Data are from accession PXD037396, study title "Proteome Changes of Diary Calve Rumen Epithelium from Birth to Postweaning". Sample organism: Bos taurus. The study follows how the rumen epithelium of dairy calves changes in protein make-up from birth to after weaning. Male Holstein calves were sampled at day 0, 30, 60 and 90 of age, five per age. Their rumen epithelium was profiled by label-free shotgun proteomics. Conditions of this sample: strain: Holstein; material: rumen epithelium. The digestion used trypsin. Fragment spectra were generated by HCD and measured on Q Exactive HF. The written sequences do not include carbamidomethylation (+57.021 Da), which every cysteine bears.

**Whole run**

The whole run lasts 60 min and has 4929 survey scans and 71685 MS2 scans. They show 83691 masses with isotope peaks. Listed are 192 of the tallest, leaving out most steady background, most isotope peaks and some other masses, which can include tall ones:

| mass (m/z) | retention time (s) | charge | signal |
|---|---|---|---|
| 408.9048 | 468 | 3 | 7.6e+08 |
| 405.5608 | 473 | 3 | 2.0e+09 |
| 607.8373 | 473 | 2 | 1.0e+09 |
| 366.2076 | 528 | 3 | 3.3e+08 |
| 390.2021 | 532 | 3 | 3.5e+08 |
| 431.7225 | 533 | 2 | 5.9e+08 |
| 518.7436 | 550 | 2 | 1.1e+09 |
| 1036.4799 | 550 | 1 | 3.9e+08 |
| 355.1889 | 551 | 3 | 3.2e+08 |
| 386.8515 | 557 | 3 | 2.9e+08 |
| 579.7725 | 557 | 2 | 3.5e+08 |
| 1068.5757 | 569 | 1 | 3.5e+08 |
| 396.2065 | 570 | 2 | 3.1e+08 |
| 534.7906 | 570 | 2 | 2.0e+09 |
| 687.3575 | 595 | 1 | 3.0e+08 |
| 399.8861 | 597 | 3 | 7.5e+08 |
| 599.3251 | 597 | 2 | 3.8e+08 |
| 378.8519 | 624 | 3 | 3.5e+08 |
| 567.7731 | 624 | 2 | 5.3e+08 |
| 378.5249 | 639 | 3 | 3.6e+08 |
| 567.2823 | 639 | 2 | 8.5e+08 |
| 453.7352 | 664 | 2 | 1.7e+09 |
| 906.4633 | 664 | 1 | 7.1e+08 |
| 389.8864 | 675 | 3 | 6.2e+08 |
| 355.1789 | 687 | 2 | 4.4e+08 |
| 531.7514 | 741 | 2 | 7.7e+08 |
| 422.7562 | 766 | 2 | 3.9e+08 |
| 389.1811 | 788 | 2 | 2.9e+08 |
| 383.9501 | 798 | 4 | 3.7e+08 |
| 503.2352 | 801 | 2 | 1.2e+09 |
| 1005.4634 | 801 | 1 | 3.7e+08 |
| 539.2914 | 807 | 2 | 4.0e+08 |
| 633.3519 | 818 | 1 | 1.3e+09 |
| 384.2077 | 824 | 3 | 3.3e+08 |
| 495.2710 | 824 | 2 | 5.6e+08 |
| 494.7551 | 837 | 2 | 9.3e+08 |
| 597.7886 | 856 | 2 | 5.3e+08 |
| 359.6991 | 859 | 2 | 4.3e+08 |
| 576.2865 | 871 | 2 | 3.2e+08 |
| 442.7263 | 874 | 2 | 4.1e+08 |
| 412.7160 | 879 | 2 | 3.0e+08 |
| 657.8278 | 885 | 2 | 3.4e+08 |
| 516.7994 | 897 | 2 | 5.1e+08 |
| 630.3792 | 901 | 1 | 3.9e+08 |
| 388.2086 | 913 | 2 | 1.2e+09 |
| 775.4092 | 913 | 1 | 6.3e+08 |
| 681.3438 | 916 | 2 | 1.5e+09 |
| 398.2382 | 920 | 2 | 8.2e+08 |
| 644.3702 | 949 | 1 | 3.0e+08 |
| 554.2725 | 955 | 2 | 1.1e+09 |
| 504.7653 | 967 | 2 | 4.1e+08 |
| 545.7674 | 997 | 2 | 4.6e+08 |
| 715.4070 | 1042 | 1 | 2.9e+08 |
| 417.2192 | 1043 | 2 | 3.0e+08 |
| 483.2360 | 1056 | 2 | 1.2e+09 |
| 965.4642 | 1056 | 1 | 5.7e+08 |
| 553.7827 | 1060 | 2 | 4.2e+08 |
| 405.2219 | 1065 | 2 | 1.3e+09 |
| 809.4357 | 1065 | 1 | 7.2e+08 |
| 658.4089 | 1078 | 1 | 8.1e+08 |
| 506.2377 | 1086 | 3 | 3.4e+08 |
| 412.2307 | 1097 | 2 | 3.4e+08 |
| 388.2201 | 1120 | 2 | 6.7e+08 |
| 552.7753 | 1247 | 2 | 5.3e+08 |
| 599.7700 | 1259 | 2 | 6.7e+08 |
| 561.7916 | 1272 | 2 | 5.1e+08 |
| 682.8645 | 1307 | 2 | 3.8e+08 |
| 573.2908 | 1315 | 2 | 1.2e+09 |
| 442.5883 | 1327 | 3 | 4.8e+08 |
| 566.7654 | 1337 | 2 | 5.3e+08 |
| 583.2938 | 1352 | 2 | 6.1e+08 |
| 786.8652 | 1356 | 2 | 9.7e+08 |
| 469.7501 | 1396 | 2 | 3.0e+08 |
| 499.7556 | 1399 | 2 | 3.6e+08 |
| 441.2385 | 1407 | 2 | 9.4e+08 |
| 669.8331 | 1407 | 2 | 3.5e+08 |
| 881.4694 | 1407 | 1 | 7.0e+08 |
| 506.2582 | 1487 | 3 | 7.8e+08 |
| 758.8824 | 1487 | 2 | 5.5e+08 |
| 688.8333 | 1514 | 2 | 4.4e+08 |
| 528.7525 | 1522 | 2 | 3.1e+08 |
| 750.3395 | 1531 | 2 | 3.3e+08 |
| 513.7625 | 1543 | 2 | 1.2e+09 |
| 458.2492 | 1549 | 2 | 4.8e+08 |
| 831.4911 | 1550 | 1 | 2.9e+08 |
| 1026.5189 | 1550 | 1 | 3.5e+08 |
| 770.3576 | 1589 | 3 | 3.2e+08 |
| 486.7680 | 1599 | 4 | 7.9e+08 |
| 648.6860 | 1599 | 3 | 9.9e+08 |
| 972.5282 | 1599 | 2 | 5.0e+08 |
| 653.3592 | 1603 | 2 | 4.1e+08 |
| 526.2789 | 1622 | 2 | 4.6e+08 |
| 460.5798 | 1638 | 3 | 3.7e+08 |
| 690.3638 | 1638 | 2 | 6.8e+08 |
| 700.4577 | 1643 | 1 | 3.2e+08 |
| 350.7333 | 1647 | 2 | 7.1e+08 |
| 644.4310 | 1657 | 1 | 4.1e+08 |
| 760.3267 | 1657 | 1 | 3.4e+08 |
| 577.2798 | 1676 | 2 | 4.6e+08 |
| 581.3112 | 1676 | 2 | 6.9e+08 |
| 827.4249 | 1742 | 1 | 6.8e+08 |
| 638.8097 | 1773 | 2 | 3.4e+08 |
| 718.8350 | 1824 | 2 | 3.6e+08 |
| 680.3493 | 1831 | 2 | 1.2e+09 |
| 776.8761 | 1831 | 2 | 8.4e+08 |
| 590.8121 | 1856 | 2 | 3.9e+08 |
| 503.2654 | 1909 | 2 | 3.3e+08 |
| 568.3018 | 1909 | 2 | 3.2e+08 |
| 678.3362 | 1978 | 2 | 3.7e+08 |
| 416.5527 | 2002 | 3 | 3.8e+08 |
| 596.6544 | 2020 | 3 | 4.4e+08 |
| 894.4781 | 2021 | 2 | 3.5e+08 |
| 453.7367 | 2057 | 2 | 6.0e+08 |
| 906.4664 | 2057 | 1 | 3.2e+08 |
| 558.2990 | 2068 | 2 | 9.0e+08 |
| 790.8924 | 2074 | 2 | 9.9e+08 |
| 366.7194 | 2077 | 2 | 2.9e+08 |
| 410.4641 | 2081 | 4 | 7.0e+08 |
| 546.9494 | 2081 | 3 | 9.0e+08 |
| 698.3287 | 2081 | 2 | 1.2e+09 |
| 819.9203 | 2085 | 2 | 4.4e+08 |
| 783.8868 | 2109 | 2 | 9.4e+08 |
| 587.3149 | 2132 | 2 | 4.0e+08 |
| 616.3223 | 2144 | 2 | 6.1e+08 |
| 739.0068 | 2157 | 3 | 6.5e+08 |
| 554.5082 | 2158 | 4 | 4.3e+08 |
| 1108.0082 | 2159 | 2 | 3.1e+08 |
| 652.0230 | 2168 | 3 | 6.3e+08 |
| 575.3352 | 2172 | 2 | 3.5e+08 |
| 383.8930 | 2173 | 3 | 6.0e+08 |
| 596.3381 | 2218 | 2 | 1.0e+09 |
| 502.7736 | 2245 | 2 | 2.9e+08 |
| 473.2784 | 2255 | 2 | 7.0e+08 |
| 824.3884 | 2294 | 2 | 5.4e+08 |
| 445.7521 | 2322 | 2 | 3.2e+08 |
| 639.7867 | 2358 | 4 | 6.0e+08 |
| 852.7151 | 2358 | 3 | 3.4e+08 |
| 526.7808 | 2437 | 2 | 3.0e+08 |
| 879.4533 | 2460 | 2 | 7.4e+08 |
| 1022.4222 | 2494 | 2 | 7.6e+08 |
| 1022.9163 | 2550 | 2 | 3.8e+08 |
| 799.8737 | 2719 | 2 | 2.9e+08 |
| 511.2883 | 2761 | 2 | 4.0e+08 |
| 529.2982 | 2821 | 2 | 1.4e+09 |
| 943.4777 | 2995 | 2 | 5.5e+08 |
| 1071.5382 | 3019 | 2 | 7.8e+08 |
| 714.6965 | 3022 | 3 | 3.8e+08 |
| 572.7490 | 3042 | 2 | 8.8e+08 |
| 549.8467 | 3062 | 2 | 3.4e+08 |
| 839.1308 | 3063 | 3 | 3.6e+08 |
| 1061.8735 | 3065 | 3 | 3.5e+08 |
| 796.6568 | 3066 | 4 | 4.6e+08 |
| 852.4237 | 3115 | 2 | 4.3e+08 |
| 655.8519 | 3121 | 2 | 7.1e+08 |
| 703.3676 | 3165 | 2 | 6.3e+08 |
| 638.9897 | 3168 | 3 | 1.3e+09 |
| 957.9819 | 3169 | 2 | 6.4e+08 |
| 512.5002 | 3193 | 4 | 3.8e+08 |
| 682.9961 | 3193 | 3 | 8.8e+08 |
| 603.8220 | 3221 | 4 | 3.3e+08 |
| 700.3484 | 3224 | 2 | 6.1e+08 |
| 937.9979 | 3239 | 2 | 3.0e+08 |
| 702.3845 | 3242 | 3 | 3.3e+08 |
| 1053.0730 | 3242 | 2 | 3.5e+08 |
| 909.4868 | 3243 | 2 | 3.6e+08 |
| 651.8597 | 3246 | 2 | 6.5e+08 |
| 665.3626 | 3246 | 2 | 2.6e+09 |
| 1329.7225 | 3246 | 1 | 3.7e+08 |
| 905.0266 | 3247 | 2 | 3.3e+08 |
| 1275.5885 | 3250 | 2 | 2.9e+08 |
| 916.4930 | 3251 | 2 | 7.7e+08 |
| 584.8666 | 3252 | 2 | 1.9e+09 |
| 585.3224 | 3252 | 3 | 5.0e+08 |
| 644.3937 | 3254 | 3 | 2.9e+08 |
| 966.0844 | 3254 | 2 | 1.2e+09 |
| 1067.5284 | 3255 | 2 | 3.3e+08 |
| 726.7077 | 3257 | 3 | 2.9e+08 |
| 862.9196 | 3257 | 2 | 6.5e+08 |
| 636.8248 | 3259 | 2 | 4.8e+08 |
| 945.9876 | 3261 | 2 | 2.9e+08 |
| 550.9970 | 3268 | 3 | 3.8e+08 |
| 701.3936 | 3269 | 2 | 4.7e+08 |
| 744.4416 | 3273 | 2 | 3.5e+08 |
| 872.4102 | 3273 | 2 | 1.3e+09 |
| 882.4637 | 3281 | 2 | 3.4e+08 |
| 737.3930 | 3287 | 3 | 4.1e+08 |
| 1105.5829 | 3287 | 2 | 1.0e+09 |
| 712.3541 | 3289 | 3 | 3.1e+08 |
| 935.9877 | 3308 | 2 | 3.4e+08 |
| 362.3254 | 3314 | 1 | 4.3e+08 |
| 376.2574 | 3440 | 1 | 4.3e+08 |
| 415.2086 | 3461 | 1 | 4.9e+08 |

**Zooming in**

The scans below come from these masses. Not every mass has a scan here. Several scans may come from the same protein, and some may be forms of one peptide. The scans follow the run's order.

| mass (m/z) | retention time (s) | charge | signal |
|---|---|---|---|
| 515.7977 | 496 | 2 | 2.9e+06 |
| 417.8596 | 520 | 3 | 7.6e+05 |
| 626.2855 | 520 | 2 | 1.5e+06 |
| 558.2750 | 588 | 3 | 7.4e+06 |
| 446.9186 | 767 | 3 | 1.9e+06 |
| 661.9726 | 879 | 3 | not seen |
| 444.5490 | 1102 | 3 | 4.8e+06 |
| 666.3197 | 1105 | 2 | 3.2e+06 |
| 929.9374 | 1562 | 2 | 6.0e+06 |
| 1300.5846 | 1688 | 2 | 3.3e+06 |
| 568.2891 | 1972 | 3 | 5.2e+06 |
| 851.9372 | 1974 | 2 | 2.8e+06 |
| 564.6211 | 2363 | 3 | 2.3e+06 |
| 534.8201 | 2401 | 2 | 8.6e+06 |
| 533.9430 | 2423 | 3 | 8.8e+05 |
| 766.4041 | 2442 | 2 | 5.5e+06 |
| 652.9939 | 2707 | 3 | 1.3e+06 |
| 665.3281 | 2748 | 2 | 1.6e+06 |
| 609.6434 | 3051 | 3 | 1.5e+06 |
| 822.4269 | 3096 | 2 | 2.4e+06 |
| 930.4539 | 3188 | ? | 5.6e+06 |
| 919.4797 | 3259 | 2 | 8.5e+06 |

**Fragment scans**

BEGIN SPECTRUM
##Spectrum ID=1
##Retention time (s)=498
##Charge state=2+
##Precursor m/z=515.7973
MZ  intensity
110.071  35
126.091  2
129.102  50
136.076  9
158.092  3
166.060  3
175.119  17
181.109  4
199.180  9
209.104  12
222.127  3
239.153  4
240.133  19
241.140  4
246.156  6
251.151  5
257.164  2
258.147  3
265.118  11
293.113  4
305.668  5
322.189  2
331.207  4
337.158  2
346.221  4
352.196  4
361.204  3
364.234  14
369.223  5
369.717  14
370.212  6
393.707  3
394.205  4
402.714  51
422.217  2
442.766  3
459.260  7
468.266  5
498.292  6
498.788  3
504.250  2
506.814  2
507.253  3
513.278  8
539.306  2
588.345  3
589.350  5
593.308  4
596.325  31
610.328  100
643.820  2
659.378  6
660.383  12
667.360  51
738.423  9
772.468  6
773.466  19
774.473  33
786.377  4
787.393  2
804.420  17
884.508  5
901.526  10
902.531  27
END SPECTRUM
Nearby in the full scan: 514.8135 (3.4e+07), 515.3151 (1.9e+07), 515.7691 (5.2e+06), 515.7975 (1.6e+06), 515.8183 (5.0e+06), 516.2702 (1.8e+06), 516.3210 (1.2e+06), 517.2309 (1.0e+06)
Peak labels: 175.119 = y1; 331.207 = y3; 468.266 = y4; 539.306 = y5; 596.325 = y6; 667.360 = y7; 804.420 = y8; 402.714 = y8^2; 459.260 = y9^2; 364.234 = b3; 158.092 = y1-NH3; 257.164 = y2-NH3; 787.393 = y8-NH3; 394.205 = y8-NH3^2; 346.221 = b3-H2O; 199.180 = a2; 322.189 = internal LHA; 110.071 = immonium H
Assignment: LLHAGAHGVR - very strong
Protein: Inositol-1-monophosphatase (IMPA2, E1BPR2)

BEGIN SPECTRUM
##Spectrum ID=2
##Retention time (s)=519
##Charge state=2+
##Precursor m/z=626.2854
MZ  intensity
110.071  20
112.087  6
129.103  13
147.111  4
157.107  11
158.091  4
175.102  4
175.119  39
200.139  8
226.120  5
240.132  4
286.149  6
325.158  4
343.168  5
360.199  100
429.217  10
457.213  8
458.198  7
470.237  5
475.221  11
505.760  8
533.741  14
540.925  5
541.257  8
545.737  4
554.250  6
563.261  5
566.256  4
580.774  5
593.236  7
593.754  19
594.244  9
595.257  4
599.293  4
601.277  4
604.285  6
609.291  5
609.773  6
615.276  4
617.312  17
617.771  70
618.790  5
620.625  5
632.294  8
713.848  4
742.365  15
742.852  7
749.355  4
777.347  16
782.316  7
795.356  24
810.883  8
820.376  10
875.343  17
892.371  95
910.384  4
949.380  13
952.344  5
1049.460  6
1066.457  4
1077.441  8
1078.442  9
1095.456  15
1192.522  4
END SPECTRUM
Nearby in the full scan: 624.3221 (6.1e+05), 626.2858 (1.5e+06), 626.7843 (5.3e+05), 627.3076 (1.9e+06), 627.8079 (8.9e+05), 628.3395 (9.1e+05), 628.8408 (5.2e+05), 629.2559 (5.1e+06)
Peak labels: 175.119 = y1; 360.199 = y3; 475.221 = y4; 782.316 = y6; 910.384 = y8; 1095.456 = y10; 617.312 = b6; 777.347 = b7; 892.371 = b8; 949.380 = b9; 1077.441 = b10; 157.107 = y1-H2O; 158.091 = y1-NH3; 286.149 = y2-NH3; 343.168 = y3-NH3; 457.213 = y4-H2O; 458.198 = y4-NH3; 1078.442 = y10-NH3; 325.158 = b3-NH3; 599.293 = b6-H2O; 875.343 = b8-NH3; 1049.460 = a10; 617.771 = parent-NH3^2; 112.087 = immonium R-NH3
Assignment: RGQGAFCN[+0.9840]GQR - very strong
Protein: Inositol-1-monophosphatase (IMPA2, E1BPR2)

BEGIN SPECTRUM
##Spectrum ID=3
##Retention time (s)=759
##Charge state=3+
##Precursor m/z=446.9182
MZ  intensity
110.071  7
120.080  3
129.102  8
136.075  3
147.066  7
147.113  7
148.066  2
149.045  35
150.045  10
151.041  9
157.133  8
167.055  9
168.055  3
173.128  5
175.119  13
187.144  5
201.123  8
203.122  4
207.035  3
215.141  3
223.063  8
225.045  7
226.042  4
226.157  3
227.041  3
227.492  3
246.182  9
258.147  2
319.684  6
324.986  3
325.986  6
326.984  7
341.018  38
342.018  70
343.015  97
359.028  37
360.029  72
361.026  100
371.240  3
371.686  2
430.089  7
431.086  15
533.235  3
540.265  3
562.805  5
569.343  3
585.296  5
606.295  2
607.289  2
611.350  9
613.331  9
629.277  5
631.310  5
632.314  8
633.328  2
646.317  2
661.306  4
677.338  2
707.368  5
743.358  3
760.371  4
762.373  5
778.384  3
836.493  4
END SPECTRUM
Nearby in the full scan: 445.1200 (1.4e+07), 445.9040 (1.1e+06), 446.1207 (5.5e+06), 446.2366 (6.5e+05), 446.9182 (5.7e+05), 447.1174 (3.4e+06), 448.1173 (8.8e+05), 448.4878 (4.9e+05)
Peak labels: 175.119 = y1; 611.350 = y5; 836.493 = y7; 562.805 = y10^2; 613.331 = y11^2; 215.141 = b2; 187.144 = a2
Assignment: LTSNSPKPEPLR - strong
Protein: LLGL scribble cell polarity complex component 2 (LLGL2, A0AAA9SWS7)

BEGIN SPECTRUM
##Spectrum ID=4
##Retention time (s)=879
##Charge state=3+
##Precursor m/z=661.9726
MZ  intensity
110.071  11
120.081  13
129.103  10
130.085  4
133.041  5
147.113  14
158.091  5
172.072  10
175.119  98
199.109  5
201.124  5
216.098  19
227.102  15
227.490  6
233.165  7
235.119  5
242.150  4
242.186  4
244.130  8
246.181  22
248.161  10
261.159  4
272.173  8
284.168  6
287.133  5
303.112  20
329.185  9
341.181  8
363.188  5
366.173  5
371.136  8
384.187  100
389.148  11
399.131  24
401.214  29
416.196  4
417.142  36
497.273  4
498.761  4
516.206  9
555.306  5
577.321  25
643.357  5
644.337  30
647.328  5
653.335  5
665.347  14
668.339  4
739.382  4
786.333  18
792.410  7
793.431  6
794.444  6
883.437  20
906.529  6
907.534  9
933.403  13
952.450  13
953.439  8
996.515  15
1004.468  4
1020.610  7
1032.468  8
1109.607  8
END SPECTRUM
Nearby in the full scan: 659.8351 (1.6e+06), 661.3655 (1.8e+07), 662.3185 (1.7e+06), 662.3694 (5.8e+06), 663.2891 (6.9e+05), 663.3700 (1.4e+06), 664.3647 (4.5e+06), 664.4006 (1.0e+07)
Peak labels: 175.119 = y1; 272.173 = y2; 577.321 = y5; 792.410 = y7; 952.450 = y8; 786.333 = b6; 933.403 = b7; 1032.468 = b8; 158.091 = y1-NH3; 384.187 = internal SQPA; 110.071 = immonium H; 120.081 = immonium F; 133.041 = immonium C(cam)
Assignment: NREEQEFVCSQPAHPR - strong
Protein: Drebrin like (DBNL, A0AAA9S978)

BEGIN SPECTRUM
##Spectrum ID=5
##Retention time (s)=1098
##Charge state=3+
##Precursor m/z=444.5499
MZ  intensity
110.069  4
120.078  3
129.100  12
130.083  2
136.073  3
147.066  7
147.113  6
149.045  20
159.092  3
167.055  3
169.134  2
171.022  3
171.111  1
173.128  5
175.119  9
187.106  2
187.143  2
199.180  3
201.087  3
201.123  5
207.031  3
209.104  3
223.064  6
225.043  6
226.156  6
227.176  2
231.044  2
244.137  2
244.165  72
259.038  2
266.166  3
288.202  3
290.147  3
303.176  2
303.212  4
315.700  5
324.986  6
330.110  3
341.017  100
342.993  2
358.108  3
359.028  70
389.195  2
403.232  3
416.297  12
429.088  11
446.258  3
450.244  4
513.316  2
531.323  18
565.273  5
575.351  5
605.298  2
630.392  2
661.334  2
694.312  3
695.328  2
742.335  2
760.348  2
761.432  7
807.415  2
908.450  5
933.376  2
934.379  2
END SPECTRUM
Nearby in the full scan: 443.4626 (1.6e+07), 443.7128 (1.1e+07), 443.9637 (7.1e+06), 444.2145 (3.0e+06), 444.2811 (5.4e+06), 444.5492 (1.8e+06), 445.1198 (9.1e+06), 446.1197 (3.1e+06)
Peak labels: 175.119 = y1; 303.176 = y2; 450.244 = y3; 565.273 = y4; 694.312 = y5; 908.450 = y7; 110.069 = immonium H; 120.078 = immonium F
Assignment: SQAHTLEDFQR - strong
Protein: 3-hydroxyacyl-CoA dehydrogenase type-2 (HSD17B10, O02691)

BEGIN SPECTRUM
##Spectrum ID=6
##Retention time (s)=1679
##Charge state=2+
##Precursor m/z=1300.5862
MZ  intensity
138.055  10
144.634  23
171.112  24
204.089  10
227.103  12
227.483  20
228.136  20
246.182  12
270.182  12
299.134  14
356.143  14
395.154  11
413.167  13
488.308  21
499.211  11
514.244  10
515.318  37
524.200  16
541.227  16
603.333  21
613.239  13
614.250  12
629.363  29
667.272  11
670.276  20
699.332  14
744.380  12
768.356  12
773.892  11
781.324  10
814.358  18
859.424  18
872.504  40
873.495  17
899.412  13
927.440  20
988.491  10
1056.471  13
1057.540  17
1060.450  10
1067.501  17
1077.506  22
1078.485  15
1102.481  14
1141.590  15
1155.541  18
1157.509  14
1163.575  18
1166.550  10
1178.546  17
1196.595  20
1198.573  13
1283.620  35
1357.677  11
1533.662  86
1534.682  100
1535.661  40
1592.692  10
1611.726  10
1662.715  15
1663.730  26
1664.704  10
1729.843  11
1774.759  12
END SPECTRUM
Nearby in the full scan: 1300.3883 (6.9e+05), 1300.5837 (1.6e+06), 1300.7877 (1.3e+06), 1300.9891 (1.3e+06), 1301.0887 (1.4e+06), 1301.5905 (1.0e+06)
Peak labels: 246.182 = y2; 515.318 = y5; 629.363 = y6; 744.380 = y7; 859.424 = y8; 1077.506 = y10; 1178.546 = y11; 1533.662 = y14; 1662.715 = y15; 171.112 = b2; 270.182 = b3; 1067.501 = b10; 1060.450 = y10-NH3; 1157.509 = y21-NH3^2; 1592.692 = b15-H2O; 356.143 = internal PEE; 413.167 = internal GPEE; 1663.730 = y15 isotope
Assignment: AVVQGPEEQEPEETSMDDNPTAVK - strong
Protein: Isoform 2 of Urea transporter 1 (SLC14A1, Q5QF96-2) (or a close relative)

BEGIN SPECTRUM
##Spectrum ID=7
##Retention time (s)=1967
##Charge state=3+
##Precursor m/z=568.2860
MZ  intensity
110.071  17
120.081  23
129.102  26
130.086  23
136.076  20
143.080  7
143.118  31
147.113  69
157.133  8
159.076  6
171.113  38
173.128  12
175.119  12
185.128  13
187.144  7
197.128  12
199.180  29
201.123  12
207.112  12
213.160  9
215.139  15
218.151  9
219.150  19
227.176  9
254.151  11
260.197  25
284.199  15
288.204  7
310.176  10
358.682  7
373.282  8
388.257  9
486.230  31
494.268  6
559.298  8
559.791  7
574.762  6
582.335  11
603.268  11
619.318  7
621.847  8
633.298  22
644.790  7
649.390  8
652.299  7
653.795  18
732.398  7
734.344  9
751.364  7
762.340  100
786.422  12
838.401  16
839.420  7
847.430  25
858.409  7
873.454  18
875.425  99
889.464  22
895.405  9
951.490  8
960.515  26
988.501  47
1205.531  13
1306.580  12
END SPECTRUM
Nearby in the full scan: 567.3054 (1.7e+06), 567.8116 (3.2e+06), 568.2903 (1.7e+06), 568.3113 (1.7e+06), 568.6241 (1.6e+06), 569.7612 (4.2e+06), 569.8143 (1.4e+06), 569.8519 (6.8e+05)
Peak labels: 147.113 = y1; 218.151 = y2; 388.257 = y4; 582.335 = y6; 786.422 = y8; 873.454 = y9; 988.501 = y10; 574.762 = y11^2; 1205.531 = y12; 603.268 = y12^2; 1306.580 = y13; 653.795 = y13^2; 171.113 = b2; 284.199 = b3; 129.102 = y1-H2O; 130.086 = y1-NH3; 201.123 = y2-NH3; 486.230 = y10-NH3^2; 644.790 = y13-H2O^2; 734.344 = b15-H2O^2; 143.118 = a2; 110.071 = immonium H; 120.081 = immonium F
Assignment: AVLITGCDSGFGHGLAK - strong
Protein: 17-beta hydroxysteroid dehydrogenase 2 (HSD17B2, Q0PHW6)

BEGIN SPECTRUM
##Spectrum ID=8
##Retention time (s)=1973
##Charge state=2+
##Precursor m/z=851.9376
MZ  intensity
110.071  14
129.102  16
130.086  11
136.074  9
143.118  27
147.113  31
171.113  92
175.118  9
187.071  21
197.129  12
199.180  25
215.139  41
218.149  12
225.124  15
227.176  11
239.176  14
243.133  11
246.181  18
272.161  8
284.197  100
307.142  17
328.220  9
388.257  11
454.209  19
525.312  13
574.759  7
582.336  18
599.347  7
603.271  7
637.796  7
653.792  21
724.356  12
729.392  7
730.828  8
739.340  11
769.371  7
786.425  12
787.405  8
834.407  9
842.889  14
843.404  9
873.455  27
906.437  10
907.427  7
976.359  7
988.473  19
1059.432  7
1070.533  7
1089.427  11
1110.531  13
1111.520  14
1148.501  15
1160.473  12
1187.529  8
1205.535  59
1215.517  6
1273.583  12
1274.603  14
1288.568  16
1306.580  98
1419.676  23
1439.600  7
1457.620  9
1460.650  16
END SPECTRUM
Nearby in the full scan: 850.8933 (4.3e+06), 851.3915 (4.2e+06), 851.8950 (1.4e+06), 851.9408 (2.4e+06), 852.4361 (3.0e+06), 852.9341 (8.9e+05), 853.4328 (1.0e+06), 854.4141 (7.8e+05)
Same neutral mass as scan 7, at another charge and at about the same time. Recurring here: scan 7's y6, y8, y9, y11^2, y12, y12^2, y13 and y13^2.
Peak labels: 147.113 = y1; 218.149 = y2; 388.257 = y4; 525.312 = y5; 582.336 = y6; 786.425 = y8; 873.455 = y9; 988.473 = y10; 1148.501 = y11; 574.759 = y11^2; 1205.535 = y12; 603.271 = y12^2; 1306.580 = y13; 653.792 = y13^2; 1419.676 = y14; 171.113 = b2; 284.197 = b3; 129.102 = y1-H2O; 130.086 = y1-NH3; 1187.529 = y12-H2O; 1288.568 = y13-H2O; 143.118 = a2; 197.129 = internal IT-H2O; 199.180 = internal LI-CO; 215.139 = internal IT; 227.176 = internal LI; 272.161 = internal ITG; 328.220 = internal LIT; 110.071 = immonium H
Assignment: AVLITGCDSGFGHGLAK - very strong
Protein: 17-beta hydroxysteroid dehydrogenase 2 (HSD17B2, Q0PHW6)

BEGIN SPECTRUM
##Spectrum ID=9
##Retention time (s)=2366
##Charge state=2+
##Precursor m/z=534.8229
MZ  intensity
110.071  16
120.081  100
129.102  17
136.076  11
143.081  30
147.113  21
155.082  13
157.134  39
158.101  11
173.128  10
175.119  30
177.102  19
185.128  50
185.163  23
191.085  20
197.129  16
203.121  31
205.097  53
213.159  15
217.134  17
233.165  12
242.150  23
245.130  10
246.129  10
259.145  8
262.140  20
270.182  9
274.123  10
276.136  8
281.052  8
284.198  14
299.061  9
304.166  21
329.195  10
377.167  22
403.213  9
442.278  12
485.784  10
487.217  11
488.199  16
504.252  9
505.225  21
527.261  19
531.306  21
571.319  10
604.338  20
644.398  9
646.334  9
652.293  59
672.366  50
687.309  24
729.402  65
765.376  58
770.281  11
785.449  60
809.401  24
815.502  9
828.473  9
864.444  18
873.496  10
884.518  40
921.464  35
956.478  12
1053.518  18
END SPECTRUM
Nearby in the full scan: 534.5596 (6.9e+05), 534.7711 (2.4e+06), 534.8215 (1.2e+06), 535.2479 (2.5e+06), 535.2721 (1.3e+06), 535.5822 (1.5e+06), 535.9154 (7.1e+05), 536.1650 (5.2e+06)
Peak labels: 175.119 = y1; 329.195 = y3; 442.278 = y4; 571.319 = y5; 672.366 = y6; 785.449 = y7; 884.518 = y8; 185.128 = b2; 284.198 = b3; 157.134 = a2
Assignment: ALVLTEIGPR - very strong
Protein: Inositol-1-monophosphatase (IMPA2, E1BPR2)
Probable second peptide in the scan: FGVLFQDDK (2+), giving 147.113 = y1; 205.097 = b2; 262.140 = y2; 304.166 = b3; 377.167 = y3; 505.225 = y4; 652.293 = y5; 765.376 = y6; 864.444 = y7; 921.464 = y8

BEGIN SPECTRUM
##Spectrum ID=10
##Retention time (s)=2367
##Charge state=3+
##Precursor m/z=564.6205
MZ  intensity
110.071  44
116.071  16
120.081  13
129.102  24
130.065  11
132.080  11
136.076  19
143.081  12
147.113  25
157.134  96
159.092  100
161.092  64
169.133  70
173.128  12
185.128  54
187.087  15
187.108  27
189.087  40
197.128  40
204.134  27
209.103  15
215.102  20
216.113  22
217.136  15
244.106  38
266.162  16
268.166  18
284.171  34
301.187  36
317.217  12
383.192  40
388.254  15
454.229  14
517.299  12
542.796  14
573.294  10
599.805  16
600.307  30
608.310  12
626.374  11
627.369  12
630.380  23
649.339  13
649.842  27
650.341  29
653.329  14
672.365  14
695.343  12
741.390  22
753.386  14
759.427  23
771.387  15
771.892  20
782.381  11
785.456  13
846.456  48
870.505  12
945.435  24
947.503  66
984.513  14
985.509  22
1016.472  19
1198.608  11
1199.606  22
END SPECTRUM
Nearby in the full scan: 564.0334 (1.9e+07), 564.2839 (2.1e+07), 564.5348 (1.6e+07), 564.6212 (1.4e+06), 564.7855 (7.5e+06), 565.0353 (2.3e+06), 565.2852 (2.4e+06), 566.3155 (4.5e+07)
Peak labels: 147.113 = y1; 204.134 = y2; 301.187 = y3; 753.386 = y7; 209.103 = b2; 608.310 = b6; 695.343 = b7; 129.102 = y1-H2O; 187.108 = y2-NH3; 110.071 = immonium H; 120.081 = immonium F; 136.076 = immonium Y
Assignment: HAISAQSPFAFYAPGK - strong
Protein: 17-beta hydroxysteroid dehydrogenase 2 (HSD17B2, Q0PHW6)

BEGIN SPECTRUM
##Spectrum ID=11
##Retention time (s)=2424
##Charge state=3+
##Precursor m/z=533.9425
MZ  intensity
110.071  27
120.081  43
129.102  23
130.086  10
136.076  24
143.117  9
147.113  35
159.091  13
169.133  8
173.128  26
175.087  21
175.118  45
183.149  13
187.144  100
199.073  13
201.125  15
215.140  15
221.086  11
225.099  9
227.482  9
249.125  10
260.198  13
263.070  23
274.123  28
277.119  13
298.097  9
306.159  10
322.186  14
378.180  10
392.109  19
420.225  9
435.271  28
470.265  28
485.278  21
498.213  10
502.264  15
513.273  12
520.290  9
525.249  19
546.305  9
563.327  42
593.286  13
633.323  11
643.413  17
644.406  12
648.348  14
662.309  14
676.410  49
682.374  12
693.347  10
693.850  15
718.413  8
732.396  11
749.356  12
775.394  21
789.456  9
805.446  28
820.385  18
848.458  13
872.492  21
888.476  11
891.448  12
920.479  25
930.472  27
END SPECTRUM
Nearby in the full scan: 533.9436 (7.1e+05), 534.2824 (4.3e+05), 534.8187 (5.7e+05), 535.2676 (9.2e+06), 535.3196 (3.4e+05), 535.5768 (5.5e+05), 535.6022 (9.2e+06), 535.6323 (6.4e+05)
Peak labels: 147.113 = y1; 378.180 = y3; 525.249 = y4; 662.309 = y5; 775.394 = y6; 888.476 = y7; 513.273 = y8^2; 593.286 = y9^2; 693.347 = y11^2; 215.140 = b2; 129.102 = y1-H2O; 130.086 = y1-NH3; 201.125 = y2-NH3; 187.144 = a2; 498.213 = internal SLCH; 110.071 = immonium H; 120.081 = immonium F; 693.850 = y11^2 isotope
Assignment: TLSLCHIIHFCAK - very strong
Protein: Small ribosomal subunit protein mS29 (DAP3, P82922)

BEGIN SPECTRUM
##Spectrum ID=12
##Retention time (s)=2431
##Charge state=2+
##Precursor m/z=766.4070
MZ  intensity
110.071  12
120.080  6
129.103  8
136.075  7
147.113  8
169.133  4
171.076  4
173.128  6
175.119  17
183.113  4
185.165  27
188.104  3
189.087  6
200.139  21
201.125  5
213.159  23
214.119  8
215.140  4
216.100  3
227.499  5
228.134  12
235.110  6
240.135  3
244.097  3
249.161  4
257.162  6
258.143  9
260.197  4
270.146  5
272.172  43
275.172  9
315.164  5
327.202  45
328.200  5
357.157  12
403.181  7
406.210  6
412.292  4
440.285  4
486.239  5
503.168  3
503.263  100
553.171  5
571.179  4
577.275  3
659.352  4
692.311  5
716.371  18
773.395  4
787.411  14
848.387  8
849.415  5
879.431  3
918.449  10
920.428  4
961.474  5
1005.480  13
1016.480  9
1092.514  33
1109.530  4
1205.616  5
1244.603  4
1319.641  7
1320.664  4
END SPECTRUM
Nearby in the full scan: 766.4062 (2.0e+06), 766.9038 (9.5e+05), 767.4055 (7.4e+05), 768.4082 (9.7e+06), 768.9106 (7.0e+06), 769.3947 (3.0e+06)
Peak labels: 147.113 = y1; 275.172 = y2; 406.210 = y3; 503.263 = y4; 659.352 = y6; 716.371 = y7; 787.411 = y8; 918.449 = y9; 1005.480 = y10; 1092.514 = y11; 1319.641 = y13; 213.159 = b2; 327.202 = b3; 440.285 = b4; 129.103 = y1-H2O; 257.162 = y2-H2O; 258.143 = y2-NH3; 486.239 = y4-NH3; 185.165 = a2; 412.292 = a4; 173.128 = internal IS-CO; 183.113 = internal IS-H2O; 200.139 = internal NI-CO; 201.125 = internal IS; 214.119 = internal VN; 228.134 = internal NI; 315.164 = internal NIS; 357.157 = internal PMQ
Assignment: LVNISSMAGGVPMQK - very strong
Protein: 17-beta hydroxysteroid dehydrogenase 2 (HSD17B2, Q0PHW6)

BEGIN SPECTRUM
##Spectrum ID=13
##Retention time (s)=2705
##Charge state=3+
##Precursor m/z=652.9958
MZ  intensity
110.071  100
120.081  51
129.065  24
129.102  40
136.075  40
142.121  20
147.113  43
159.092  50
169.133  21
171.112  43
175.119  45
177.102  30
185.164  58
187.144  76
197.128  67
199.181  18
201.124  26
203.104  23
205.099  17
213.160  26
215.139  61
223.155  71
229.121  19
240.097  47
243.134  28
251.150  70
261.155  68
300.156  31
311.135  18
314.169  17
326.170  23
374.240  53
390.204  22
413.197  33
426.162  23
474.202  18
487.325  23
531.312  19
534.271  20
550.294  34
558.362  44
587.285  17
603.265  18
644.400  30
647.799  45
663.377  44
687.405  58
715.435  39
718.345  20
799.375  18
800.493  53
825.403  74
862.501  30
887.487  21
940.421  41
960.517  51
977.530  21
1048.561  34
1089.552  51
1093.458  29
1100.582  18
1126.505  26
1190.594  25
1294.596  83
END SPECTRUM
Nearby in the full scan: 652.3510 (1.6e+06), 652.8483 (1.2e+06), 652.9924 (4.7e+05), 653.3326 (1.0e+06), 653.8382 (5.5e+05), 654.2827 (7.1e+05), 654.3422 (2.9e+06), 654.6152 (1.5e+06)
Peak labels: 175.119 = y1; 534.271 = y4; 825.403 = y7; 940.421 = y8; 1126.505 = y9; 1294.596 = y11; 647.799 = y11^2; 251.150 = b2; 550.294 = b5; 663.377 = b6; 223.155 = a2; 300.156 = internal GLE; 110.071 = immonium H; 159.092 = immonium W
Assignment: HLGLEIPAWDGPHMVER - very strong
Protein: NAD-dependent protein deacylase sirtuin-6 (SIRT6, A0AAA9SJA1)
Probable second peptide in the scan: LTECLEAILNK (2+), giving 147.113 = y1; 215.139 = b2; 261.155 = y2; 374.240 = y3; 487.325 = y4; 558.362 = y5; 687.405 = y6; 960.517 = y8; 1089.552 = y9

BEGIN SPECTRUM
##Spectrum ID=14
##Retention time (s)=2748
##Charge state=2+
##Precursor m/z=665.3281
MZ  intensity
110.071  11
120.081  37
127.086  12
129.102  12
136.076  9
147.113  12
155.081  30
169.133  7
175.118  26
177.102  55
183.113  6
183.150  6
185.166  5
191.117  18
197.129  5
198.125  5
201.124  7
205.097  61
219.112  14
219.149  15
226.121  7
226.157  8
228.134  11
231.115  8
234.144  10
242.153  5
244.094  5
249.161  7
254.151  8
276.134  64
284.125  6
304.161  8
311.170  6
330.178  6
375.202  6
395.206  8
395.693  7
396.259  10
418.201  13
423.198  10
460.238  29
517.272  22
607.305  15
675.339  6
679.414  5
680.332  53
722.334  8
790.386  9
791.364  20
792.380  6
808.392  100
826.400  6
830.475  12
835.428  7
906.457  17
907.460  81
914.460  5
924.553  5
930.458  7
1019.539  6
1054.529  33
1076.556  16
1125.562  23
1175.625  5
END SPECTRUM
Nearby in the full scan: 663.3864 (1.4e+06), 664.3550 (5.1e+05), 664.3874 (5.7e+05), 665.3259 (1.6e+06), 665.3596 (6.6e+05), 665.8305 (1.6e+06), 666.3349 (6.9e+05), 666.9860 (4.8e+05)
Peak labels: 175.118 = y1; 304.161 = y2; 418.201 = y3; 517.272 = y4; 680.332 = y5; 808.392 = y6; 907.460 = y7; 1054.529 = y8; 1125.562 = y9; 205.097 = b2; 276.134 = b3; 423.198 = b4; 790.386 = y6-H2O; 791.364 = y6-NH3; 395.693 = y6-H2O^2; 177.102 = a2; 395.206 = a4; 191.117 = internal FA-CO; 219.112 = internal FA; 228.134 = internal VQ; 244.094 = internal NE; 375.202 = internal FVQ; 120.081 = immonium F; 136.076 = immonium Y
Assignment: GFAFVQYVNER - very strong
Protein: Heterogeneous nuclear ribonucleoprotein C (HNRNPC, F6R631)
Probable second peptide in the scan: GPVGLAIDFPESK (2+), giving 147.113 = y1; 155.081 = b2; 234.144 = y2; 254.151 = b3; 311.170 = b4; 460.238 = y4; 607.305 = y5; 722.334 = y6; 906.457 = y8; 1019.539 = y9; 1076.556 = y10; 1175.625 = y11

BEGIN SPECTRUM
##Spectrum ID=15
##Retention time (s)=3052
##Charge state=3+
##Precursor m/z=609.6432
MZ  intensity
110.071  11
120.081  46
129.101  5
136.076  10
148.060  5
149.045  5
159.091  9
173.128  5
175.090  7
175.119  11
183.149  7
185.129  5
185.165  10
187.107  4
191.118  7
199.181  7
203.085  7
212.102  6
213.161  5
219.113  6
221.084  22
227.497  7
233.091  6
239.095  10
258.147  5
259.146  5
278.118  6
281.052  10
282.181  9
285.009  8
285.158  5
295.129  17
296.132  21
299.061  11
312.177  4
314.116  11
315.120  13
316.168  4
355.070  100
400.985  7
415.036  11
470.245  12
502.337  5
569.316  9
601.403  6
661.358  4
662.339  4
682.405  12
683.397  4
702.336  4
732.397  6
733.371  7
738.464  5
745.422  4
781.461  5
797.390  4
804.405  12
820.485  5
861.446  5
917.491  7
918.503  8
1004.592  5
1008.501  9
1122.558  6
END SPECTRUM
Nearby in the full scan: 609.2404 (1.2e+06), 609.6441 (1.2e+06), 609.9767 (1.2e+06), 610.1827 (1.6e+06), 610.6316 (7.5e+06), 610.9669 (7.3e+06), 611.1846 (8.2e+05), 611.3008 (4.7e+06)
Peak labels: 175.119 = y1; 312.177 = y2; 470.245 = y4; 569.316 = y5; 285.158 = y5^2; 682.405 = y6; 781.461 = y7; 278.118 = b2; 110.071 = immonium H; 136.076 = immonium Y; 159.091 = immonium W
Assignment: YNPLQDEWVLVSAHR - very strong
Protein: Galactose-1-phosphate uridylyltransferase (GALT, A0AAF6DM13)
Probable second peptide in the scan: VSILAAIDEASK (2+), giving 187.107 = b2; 662.339 = y6; 733.371 = y7; 804.405 = y8; 917.491 = y9

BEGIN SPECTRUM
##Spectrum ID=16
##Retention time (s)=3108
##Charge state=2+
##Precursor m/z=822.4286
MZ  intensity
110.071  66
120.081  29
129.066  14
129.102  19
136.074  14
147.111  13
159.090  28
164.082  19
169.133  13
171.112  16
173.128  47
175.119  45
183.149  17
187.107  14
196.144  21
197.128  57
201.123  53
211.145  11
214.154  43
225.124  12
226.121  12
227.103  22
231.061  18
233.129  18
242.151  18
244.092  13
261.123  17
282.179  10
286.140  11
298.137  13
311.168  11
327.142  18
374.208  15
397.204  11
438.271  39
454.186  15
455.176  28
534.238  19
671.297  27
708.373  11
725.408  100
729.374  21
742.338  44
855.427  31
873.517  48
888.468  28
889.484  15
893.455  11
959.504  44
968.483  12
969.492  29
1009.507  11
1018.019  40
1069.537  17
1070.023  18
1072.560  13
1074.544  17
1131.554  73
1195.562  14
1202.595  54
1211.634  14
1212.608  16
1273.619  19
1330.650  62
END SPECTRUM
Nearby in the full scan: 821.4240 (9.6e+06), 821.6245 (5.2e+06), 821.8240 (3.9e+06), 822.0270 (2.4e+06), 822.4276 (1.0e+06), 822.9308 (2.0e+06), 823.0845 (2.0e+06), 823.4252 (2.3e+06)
Peak labels: 175.119 = y1; 725.408 = y6; 888.468 = y7; 959.504 = y8; 1074.544 = y9; 1131.554 = y10; 1202.595 = y11; 1273.619 = y12; 1330.650 = y13; 201.123 = b2; 708.373 = y6-NH3; 173.128 = a2; 242.151 = internal IGA; 244.092 = internal AGD; 136.074 = immonium Y; 159.090 = immonium W
Assignment: SLIGAAGDAYPGPLWR - very strong
Protein: Isoform 2 of Urea transporter 1 (SLC14A1, Q5QF96-2) (or a close relative)

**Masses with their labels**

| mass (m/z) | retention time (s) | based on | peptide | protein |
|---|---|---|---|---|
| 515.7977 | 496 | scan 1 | LLHAGAHGVR | IMPA2 |
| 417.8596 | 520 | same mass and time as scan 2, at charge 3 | RGQGAFCN[+0.9840]GQR | IMPA2 |
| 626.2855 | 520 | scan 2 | RGQGAFCN[+0.9840]GQR | IMPA2 |
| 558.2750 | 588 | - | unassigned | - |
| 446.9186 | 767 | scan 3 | LTSNSPKPEPLR | LLGL2 |
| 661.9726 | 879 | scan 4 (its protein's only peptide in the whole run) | NREEQEFVCSQPAHPR | DBNL (rests on one peptide) |
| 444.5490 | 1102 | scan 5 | SQAHTLEDFQR | HSD17B10 |
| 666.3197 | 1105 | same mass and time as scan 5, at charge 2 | SQAHTLEDFQR | HSD17B10 |
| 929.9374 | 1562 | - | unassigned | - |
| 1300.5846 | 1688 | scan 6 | AVVQGPEEQEPEETSMDDNPTAVK | SLC14A1 (or a close relative) |
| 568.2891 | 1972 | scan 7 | AVLITGCDSGFGHGLAK | HSD17B2 |
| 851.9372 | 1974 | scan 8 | AVLITGCDSGFGHGLAK | HSD17B2 |
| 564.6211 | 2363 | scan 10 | HAISAQSPFAFYAPGK | HSD17B2 |
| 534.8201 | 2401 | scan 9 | ALVLTEIGPR | IMPA2 |
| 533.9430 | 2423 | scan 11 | TLSLCHIIHFCAK | DAP3 |
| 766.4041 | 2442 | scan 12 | LVNISSMAGGVPMQK | HSD17B2 |
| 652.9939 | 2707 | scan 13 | HLGLEIPAWDGPHMVER | SIRT6 |
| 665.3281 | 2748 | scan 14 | GFAFVQYVNER | HNRNPC |
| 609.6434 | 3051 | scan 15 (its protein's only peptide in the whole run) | YNPLQDEWVLVSAHR | GALT (rests on one peptide) |
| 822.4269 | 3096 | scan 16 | SLIGAAGDAYPGPLWR | SLC14A1 (or a close relative) |
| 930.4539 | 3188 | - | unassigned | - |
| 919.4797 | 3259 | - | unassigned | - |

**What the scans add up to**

- Scans 1, 2 and 9: 3 peptides of Inositol-1-monophosphatase (IMPA2, E1BPR2). These scans cover residues 202-212, 224-233 and 249-258 of its 344 residues.
- Scans 6 and 16: 2 peptides of Isoform 2 of Urea transporter 1 (SLC14A1, Q5QF96-2). These scans cover residues 5-20 and 41-64 of its 439 residues. Each could also come from a close relative.
- Scans 7, 8, 10 and 12: 3 peptides of 17-beta hydroxysteroid dehydrogenase 2 (HSD17B2, Q0PHW6). These scans cover residues 85-101, 215-229 and 328-343 of its 388 residues.